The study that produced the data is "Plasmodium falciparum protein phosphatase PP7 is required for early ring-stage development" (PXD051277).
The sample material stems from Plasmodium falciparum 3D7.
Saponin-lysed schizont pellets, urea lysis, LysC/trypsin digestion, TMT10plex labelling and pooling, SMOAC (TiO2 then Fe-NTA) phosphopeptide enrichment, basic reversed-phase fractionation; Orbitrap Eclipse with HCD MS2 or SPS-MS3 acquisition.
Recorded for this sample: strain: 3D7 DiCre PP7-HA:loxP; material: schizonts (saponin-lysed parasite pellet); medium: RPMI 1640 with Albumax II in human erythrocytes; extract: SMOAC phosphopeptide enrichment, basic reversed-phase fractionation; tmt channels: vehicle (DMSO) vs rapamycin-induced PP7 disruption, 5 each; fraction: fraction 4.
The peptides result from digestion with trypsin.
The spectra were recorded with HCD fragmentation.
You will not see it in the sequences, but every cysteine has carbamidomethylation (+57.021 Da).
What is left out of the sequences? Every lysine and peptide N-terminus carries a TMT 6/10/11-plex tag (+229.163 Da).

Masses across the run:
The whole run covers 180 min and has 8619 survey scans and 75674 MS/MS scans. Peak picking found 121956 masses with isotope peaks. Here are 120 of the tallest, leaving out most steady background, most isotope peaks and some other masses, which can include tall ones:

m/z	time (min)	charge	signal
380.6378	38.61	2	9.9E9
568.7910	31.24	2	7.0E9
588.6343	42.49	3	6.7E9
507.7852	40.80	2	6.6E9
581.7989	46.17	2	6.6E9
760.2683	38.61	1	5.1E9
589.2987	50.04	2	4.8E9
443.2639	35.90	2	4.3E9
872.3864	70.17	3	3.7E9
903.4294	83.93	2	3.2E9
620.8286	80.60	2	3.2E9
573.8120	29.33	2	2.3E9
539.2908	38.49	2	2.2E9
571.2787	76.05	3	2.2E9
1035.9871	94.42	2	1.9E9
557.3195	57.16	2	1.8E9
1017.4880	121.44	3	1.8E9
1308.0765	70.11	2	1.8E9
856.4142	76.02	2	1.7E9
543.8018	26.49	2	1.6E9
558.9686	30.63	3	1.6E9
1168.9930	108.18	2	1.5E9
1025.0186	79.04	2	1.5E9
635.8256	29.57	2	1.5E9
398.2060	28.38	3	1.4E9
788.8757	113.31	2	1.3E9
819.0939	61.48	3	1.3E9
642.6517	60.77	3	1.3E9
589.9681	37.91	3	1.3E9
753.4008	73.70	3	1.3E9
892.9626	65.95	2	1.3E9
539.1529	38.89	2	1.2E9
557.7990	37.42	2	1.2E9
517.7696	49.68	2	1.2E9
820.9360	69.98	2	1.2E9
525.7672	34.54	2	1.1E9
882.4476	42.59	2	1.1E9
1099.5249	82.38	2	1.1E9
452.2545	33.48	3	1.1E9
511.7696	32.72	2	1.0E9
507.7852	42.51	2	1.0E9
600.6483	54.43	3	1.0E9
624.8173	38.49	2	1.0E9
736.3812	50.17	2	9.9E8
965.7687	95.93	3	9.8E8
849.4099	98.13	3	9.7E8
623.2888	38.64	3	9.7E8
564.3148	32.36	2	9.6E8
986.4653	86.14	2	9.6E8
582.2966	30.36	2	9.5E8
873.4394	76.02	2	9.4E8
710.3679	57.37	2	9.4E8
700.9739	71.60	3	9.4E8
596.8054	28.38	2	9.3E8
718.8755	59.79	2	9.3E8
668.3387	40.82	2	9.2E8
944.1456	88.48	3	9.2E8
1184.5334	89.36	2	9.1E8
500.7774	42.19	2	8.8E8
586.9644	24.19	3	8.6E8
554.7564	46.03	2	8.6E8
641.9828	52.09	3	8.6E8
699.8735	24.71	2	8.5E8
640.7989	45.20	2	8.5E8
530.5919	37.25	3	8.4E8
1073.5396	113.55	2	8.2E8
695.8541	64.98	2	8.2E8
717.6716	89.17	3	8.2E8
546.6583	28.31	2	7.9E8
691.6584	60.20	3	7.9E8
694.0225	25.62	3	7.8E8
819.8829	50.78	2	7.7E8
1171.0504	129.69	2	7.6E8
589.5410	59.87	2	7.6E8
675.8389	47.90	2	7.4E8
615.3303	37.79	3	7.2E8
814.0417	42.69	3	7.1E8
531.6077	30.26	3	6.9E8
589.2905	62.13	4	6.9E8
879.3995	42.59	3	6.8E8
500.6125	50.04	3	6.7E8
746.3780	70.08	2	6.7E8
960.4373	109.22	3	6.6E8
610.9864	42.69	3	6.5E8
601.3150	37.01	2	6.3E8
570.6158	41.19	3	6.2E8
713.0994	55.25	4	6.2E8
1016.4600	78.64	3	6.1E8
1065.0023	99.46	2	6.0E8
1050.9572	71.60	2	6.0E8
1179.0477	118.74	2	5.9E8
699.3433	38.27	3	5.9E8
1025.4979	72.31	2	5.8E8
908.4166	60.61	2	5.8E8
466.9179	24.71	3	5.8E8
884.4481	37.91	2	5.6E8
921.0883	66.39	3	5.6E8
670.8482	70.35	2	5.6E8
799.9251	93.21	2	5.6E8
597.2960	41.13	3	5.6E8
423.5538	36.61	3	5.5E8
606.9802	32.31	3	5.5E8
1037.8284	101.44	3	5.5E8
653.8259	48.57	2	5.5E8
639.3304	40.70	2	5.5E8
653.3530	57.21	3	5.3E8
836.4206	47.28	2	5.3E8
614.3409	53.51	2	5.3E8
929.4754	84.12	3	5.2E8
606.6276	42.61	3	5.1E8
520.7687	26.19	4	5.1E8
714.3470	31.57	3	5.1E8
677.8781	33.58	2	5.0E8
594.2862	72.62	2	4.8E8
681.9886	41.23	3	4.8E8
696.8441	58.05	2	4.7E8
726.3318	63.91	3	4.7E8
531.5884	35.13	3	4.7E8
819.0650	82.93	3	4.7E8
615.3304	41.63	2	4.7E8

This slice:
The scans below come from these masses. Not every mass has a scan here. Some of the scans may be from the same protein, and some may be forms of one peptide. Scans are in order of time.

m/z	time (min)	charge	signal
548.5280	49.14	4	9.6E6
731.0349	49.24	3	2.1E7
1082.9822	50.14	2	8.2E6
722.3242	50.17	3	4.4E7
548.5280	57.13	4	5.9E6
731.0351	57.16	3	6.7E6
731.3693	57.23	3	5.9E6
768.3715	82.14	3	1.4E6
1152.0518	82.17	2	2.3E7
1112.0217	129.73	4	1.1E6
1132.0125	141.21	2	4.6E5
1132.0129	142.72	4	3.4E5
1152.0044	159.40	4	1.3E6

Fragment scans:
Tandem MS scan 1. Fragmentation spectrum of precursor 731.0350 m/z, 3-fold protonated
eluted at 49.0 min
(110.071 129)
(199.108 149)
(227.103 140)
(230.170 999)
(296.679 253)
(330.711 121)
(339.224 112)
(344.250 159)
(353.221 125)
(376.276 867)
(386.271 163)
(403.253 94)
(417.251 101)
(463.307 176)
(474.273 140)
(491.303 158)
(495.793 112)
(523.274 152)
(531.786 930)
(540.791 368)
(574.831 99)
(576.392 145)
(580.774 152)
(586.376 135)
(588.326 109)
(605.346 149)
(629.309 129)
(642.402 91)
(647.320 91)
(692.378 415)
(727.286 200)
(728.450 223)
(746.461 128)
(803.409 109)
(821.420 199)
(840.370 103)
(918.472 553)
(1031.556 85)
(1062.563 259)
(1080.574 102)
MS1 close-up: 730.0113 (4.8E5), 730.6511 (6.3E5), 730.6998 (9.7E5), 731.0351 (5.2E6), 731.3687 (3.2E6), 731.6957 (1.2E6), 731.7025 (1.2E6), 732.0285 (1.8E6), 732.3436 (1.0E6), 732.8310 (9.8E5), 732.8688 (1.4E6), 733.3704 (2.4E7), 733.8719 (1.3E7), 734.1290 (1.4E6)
Identified fragments:
376.276	y1 +K
491.303	y2 +D
605.346	y3 +N
692.378	y4 +S
821.420	y5 +E
918.472	y6 +P
1031.556	y7 +L
386.271	b1 +R
803.409	b4 +HS[+79.9663]L
580.774	b7²⁺ +QND
474.273	y2-NH3
296.679	b3-H3PO4²⁺
353.221	b4-H3PO4²⁺
417.251	b5-H3PO4²⁺
1062.563	b7-H3PO4
531.786	b7-H3PO4²⁺
199.108	PE-CO internal
227.103	PE internal
110.071	imm(H)
230.170	tag ion
Best candidate: RHS[+79.9663]LQNDLPESNDK
Probability correct: 0.99
From: C2 domain-containing protein (PF3D7_0208100.1, O96168)

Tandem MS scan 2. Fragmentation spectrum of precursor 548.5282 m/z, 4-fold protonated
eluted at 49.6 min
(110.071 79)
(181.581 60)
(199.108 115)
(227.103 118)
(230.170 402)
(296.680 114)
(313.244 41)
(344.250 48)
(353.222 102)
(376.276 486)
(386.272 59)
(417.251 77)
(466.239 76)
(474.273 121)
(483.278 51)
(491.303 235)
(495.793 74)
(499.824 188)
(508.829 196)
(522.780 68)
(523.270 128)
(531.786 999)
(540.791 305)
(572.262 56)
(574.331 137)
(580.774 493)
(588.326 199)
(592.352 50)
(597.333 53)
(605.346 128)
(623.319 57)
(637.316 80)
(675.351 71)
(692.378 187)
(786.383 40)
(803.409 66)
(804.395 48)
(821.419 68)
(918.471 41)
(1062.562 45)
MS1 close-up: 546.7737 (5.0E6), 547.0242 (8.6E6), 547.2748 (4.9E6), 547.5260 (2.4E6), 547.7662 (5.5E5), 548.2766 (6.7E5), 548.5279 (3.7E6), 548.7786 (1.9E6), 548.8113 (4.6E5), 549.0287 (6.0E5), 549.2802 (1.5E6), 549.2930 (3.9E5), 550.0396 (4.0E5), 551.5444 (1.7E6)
Same neutral mass as scan 1, in a different charge state. Shared peaks include that scan's b4, b7²⁺, y1, y2, y3, y4, y5 and y6.
Identified fragments:
376.276	y1 +K
491.303	y2 +D
605.346	y3 +N
692.378	y4 +S
821.419	y5 +E
918.471	y6 +P
386.272	b1 +R
803.409	b4 +HS[+79.9663]L
466.239	b5²⁺ +Q
580.774	b7²⁺ +ND
637.316	b8²⁺ +L
474.273	y2-NH3
675.351	y4-NH3
804.395	y5-NH3
592.352	b3-H3PO4
296.680	b3-H3PO4²⁺
786.383	b4-NH3
353.222	b4-H3PO4²⁺
417.251	b5-H3PO4²⁺
1062.562	b7-H3PO4
531.786	b7-H3PO4²⁺
572.262	b7-NH3²⁺
199.108	PE-CO internal
227.103	PE internal
110.071	imm(H)
230.170	tag ion
Best candidate: RHS[+79.9663]LQNDLPESNDK
Probability correct: 0.99
From: C2 domain-containing protein (PF3D7_0208100.1, O96168)

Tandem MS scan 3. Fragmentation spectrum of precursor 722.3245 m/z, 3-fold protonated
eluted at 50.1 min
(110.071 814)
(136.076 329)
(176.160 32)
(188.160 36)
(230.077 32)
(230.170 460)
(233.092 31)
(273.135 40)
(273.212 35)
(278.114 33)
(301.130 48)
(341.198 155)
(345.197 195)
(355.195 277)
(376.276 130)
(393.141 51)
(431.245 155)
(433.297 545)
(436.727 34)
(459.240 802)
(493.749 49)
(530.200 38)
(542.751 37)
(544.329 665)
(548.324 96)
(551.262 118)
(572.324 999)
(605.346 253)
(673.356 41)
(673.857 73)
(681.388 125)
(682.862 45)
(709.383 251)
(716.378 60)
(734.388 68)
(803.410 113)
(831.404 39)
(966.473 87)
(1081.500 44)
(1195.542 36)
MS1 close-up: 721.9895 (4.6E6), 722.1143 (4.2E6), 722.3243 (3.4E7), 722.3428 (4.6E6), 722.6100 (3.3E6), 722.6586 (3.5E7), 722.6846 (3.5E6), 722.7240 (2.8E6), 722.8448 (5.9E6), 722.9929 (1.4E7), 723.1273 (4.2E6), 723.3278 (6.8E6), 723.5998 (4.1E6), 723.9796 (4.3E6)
Identified fragments:
376.276	y1 +K
433.297	y2 +G
548.324	y3 +D
605.346	y4 +G
734.388	y5 +E
345.197	b1 +D
459.240	b2 +N
572.324	b3 +I
709.383	b4 +H
355.195	b4²⁺
436.727	b5²⁺ +Y
493.749	b6²⁺ +N
551.262	b7²⁺ +D
716.378	y5-H2O
803.410	y6-H3PO4
966.473	y7-H3PO4
1081.500	y8-H3PO4
1195.542	y9-H3PO4
542.751	b7-NH3²⁺
431.245	a2
544.329	a3
681.388	a4
230.077	ND internal
273.135	HY-CO internal
278.114	YN internal
301.130	HY internal
393.141	YND internal
530.200	HYND internal
110.071	imm(H)
136.076	imm(Y)
230.170	tag ion
Best candidate: DNIHYNDYS[+79.9663]EGDGK
Probability correct: 0.99
From: C2 domain-containing protein (PF3D7_0208100.1, O96168)

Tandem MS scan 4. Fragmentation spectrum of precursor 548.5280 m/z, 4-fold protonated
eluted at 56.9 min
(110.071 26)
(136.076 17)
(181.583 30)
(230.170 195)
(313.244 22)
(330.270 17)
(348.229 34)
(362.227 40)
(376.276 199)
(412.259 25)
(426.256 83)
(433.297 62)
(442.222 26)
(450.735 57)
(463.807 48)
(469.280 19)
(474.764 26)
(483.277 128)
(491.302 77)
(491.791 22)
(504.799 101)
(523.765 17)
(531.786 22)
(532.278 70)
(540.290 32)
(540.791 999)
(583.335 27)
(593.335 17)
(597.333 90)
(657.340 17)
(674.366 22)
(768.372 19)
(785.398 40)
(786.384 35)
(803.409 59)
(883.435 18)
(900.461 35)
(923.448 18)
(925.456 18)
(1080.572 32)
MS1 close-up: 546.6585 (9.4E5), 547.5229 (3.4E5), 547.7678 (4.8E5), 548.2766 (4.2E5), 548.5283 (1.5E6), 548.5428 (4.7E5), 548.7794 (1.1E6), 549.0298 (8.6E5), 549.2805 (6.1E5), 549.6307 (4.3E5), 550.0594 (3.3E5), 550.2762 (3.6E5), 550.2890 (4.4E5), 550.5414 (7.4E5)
Identified fragments:
376.276	y1 +K
491.302	y2 +D
362.227	b4²⁺
426.256	b5²⁺ +Q
483.277	b6²⁺ +N
1080.572	b7 +D
540.791	b7²⁺
597.333	b8²⁺ +L
674.366	y4-H3PO4
803.409	y5-H3PO4
900.461	y6-H3PO4
450.735	y6-H3PO4²⁺
593.335	b3-NH3
474.764	b6-NH3²⁺
531.786	b7-H2O²⁺
532.278	b7-NH3²⁺
110.071	imm(H)
230.170	tag ion
Best candidate: RHSLQNDLPES[+79.9663]NDK
Probability correct: 0.99
From: C2 domain-containing protein (PF3D7_0208100.1, O96168)

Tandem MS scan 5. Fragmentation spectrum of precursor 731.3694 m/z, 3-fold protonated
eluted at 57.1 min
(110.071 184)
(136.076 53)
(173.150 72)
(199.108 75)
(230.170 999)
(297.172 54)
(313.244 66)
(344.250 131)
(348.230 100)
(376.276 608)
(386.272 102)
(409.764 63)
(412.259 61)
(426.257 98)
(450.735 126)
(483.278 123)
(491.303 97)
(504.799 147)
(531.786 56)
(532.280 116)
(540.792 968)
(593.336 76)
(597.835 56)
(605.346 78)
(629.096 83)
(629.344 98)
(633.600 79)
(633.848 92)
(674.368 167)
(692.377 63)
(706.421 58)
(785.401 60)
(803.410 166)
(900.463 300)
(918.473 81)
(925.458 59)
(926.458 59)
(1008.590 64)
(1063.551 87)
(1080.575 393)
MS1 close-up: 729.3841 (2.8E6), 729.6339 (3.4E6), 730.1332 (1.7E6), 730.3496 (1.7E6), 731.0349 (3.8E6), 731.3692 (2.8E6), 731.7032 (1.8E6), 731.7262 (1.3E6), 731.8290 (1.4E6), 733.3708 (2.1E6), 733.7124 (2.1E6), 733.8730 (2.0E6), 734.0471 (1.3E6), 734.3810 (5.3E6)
Identified fragments:
376.276	y1 +K
491.303	y2 +D
605.346	y3 +N
386.272	b1 +R
426.257	b5²⁺
483.278	b6²⁺ +N
1080.575	b7 +D
540.792	b7²⁺
674.368	y4-H3PO4
803.410	y5-H3PO4
900.463	y6-H3PO4
450.735	y6-H3PO4²⁺
593.336	b3-NH3
297.172	b3-NH3²⁺
706.421	b4-NH3
1063.551	b7-NH3
531.786	b7-H2O²⁺
532.280	b7-NH3²⁺
110.071	imm(H)
230.170	tag ion
Best candidate: RHSLQNDLPES[+79.9663]NDK selected as M+1
Probability correct: 0.99
From: C2 domain-containing protein (PF3D7_0208100.1, O96168)

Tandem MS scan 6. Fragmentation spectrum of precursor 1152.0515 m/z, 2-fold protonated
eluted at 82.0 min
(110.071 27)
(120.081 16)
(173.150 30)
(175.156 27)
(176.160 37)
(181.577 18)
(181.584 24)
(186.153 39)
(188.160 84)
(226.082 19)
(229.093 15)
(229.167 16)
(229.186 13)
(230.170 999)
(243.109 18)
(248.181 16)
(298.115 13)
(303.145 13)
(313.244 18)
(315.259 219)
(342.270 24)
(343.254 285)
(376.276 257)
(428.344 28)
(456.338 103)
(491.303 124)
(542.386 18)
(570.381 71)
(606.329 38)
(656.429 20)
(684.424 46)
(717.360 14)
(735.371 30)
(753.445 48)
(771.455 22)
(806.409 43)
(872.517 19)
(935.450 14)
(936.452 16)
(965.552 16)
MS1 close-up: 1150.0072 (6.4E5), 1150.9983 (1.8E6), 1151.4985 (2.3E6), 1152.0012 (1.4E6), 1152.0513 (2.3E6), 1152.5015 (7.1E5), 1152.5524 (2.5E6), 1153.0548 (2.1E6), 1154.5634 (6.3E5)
Identified fragments:
376.276	y1 +K
491.303	y2 +D
606.329	y3 +D
735.371	y4 +E
806.409	y5 +A
935.450	y6 +E
343.254	b1 +I
456.338	b2 +I
570.381	b3 +N
684.424	b4 +N
717.360	y4-H2O
753.445	b5-H3PO4
315.259	a1
428.344	a2
542.386	a3
656.429	a4
229.093	NN internal
243.109	QN internal
120.081	imm(F)
230.170	tag ion
936.452	y6 isotope
Best candidate: IINNS[+79.9663]FQNQEAEDDK
Probability correct: 0.99
From: C2 domain-containing protein (PF3D7_0208100.1, O96168)

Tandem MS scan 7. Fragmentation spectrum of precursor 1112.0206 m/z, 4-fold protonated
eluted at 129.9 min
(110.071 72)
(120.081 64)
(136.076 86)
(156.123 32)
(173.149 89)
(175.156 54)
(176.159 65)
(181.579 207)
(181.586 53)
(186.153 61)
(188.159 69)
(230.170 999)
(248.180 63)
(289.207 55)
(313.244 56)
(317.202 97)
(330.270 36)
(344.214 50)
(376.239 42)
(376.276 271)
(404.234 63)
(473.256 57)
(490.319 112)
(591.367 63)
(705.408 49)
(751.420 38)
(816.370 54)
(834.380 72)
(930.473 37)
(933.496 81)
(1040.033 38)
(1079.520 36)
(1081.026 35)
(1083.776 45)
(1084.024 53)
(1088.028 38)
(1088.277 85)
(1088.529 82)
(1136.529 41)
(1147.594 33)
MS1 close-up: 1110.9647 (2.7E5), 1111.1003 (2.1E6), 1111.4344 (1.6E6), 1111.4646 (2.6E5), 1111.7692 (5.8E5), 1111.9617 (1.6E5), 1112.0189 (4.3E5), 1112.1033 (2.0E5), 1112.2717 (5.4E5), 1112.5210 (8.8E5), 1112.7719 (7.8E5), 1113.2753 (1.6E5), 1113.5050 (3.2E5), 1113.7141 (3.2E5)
Identified fragments:
376.276	y1 +K
490.319	y2 +N
591.367	y3 +T
705.408	y4 +N
933.496	y6 +NN
1147.594	y8 +VD
317.202	b1 +S
404.234	b2 +S
834.380	b6
1088.028	y15-NH3²⁺
473.256	b3-H2O
816.370	b6-H2O
289.207	a1
376.239	a2
120.081	imm(F)
136.076	imm(Y)
230.170	tag ion
1088.529	y15-NH3²⁺ isotope
Best candidate: SSSNNDYS[+79.9663]FESTIRNEIDKLDNDDVDNNNTNK
Probability correct: 0.30
Lower-ranked matches: SSS[+79.9663]NNDYSFESTIRNEIDKLDNDDVDNNNTNK (0.20); SSSNNDYSFES[+79.9663]TIRNEIDKLDNDDVDNNNTNK (0.15); SSSNNDY[+79.9663]SFESTIRNEIDKLDNDDVDNNNTNK (0.10)
From: C2 domain-containing protein (PF3D7_0208100.1, O96168), if the peptide is right

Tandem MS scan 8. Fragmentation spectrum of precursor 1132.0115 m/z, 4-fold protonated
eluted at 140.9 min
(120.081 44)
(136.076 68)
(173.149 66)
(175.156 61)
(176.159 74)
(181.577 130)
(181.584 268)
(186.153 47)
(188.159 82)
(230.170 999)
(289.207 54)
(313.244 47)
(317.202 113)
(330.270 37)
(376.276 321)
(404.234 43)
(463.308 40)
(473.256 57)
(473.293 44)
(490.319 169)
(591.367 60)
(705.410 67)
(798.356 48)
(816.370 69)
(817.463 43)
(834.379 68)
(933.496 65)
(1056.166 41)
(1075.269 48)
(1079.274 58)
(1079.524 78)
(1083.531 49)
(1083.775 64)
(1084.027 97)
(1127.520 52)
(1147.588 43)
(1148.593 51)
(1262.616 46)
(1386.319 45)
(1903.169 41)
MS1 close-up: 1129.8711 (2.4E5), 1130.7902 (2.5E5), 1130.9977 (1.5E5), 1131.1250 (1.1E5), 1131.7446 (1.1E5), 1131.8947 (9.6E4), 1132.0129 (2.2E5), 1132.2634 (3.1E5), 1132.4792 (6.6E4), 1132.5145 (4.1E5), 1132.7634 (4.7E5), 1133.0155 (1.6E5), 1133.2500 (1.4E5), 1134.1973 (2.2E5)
Identified fragments:
376.276	y1 +K
490.319	y2 +N
591.367	y3 +T
705.410	y4 +N
933.496	y6 +NN
1147.588	y8 +VD
1262.616	y9 +D
317.202	b1 +S
404.234	b2 +S
834.379	b6
473.293	y2-NH3
473.256	b3-H2O
816.370	b6-H2O
289.207	a1
1127.520	p-H2O⁴⁺
120.081	imm(F)
136.076	imm(Y)
230.170	tag ion
1148.593	y8 isotope
Best candidate: SSSNNDYS[+79.9663]FES[+79.9663]TIRNEIDKLDNDDVDNNNTNK
Probability correct: 0.15
Lower-ranked matches: SSSNNDY[+79.9663]S[+79.9663]FESTIRNEIDKLDNDDVDNNNTNK (0.15); SSSNNDYS[+79.9663]FEST[+79.9663]IRNEIDKLDNDDVDNNNTNK (0.10); SSSNNDY[+79.9663]SFES[+79.9663]TIRNEIDKLDNDDVDNNNTNK (0.10)
From: C2 domain-containing protein (PF3D7_0208100.1, O96168), if the peptide is right

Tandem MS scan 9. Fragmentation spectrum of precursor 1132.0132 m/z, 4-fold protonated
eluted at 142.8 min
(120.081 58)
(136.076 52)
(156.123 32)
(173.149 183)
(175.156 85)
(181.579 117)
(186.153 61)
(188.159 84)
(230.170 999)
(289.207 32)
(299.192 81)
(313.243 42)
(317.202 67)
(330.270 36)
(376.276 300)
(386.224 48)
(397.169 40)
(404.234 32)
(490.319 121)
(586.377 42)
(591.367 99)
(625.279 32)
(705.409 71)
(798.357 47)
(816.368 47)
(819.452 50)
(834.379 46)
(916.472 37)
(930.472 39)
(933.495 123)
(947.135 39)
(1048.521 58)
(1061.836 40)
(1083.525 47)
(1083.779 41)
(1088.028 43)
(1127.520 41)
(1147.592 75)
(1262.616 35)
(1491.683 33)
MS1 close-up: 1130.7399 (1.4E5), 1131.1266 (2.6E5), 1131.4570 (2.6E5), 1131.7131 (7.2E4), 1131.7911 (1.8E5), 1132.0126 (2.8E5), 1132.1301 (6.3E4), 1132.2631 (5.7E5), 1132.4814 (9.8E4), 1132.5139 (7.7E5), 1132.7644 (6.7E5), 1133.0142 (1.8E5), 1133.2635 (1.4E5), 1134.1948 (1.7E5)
Identified fragments:
376.276	y1 +K
490.319	y2 +N
591.367	y3 +T
705.409	y4 +N
819.452	y5 +N
933.495	y6 +N
1048.521	y7 +D
1147.592	y8 +V
1262.616	y9 +D
1491.683	y11 +ND
317.202	b1 +S
404.234	b2 +S
834.379	b6
916.472	y6-NH3
1088.028	y15-NH3²⁺
386.224	b2-H2O
816.368	b6-H2O
289.207	a1
1127.520	p-H2O⁴⁺
586.377	IDK internal
120.081	imm(F)
136.076	imm(Y)
230.170	tag ion
Best candidate: SSSNNDYS[+79.9663]FES[+79.9663]TIRNEIDKLDNDDVDNNNTNK
Probability correct: 0.20
Lower-ranked matches: SSSNNDY[+79.9663]S[+79.9663]FESTIRNEIDKLDNDDVDNNNTNK (0.15); SSSNNDYS[+79.9663]FEST[+79.9663]IRNEIDKLDNDDVDNNNTNK (0.10); SSSNNDY[+79.9663]SFES[+79.9663]TIRNEIDKLDNDDVDNNNTNK (0.10)
From: C2 domain-containing protein (PF3D7_0208100.1, O96168), if the peptide is right

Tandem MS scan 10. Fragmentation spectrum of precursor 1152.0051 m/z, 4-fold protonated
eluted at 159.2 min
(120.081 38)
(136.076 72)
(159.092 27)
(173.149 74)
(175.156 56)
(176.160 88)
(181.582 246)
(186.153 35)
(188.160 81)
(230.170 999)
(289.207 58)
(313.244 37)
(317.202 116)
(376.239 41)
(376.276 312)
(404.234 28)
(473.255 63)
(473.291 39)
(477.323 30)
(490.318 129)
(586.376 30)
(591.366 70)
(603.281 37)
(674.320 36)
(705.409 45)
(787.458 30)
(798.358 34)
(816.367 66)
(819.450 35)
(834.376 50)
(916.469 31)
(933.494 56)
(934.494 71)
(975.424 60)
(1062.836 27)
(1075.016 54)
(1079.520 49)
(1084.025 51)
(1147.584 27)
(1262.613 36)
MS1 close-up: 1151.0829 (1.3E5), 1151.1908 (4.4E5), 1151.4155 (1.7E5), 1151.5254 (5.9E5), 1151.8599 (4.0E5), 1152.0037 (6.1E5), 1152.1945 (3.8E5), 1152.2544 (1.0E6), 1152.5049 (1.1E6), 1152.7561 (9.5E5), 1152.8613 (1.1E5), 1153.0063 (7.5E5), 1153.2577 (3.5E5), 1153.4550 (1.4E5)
Identified fragments:
376.276	y1 +K
490.318	y2 +N
591.366	y3 +T
705.409	y4 +N
819.450	y5 +N
933.494	y6 +N
1147.584	y8 +VD
1262.613	y9 +D
317.202	b1 +S
404.234	b2 +S
473.291	y2-NH3
916.469	y6-NH3
473.255	b3-H3PO4
816.367	b6-H3PO4
289.207	a1
376.239	a2
586.376	IDK internal
120.081	imm(F)
136.076	imm(Y)
230.170	tag ion
Best candidate: SSS[+79.9663]NNDYS[+79.9663]FES[+79.9663]TIRNEIDKLDNDDVDNNNTNK
Probability correct: 0.15
Lower-ranked matches: SSSNNDY[+79.9663]S[+79.9663]FES[+79.9663]TIRNEIDKLDNDDVDNNNTNK (0.10); SSSNNDYS[+79.9663]FES[+79.9663]T[+79.9663]IRNEIDKLDNDDVDNNNTNK (0.10); SSS[+79.9663]NNDY[+79.9663]SFES[+79.9663]TIRNEIDKLDNDDVDNNNTNK (0.10)
From: C2 domain-containing protein (PF3D7_0208100.1, O96168), if the peptide is right

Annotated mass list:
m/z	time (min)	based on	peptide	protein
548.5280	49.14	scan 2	RHS[+79.9663]LQNDLPESNDK	C2 domain-containing protein (O96168)
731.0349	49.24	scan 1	RHS[+79.9663]LQNDLPESNDK	C2 domain-containing protein (O96168)
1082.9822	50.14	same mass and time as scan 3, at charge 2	DNIHYNDYS[+79.9663]EGDGK	C2 domain-containing protein (O96168)
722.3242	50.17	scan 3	DNIHYNDYS[+79.9663]EGDGK	C2 domain-containing protein (O96168)
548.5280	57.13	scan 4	RHSLQNDLPES[+79.9663]NDK	C2 domain-containing protein (O96168)
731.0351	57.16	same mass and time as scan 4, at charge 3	RHSLQNDLPES[+79.9663]NDK	C2 domain-containing protein (O96168)
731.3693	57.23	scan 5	RHSLQNDLPES[+79.9663]NDK selected as M+1	C2 domain-containing protein (O96168)
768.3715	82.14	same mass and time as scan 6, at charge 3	IINNS[+79.9663]FQNQEAEDDK	C2 domain-containing protein (O96168)
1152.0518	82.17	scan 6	IINNS[+79.9663]FQNQEAEDDK	C2 domain-containing protein (O96168)
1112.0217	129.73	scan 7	SSSNNDYS[+79.9663]FESTIRNEIDKLDNDDVDNNNTNK (only a guess)	C2 domain-containing protein (O96168), if the peptide is right
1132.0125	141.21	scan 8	SSSNNDYS[+79.9663]FES[+79.9663]TIRNEIDKLDNDDVDNNNTNK (only a guess)	C2 domain-containing protein (O96168), if the peptide is right
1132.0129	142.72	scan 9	SSSNNDYS[+79.9663]FES[+79.9663]TIRNEIDKLDNDDVDNNNTNK (only a guess)	C2 domain-containing protein (O96168), if the peptide is right
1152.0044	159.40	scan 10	SSS[+79.9663]NNDYS[+79.9663]FES[+79.9663]TIRNEIDKLDNDDVDNNNTNK (only a guess)	C2 domain-containing protein (O96168), if the peptide is right

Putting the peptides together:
- Scans 1, 2, 3, 4, 5 and 6: 3 peptides of C2 domain-containing protein (PF3D7_0208100.1, O96168). These scans cover residues 972-985, 1038-1052 and 1232-1245 of its 1789 residues. Scans 7, 8, 9 and 10 may belong here too.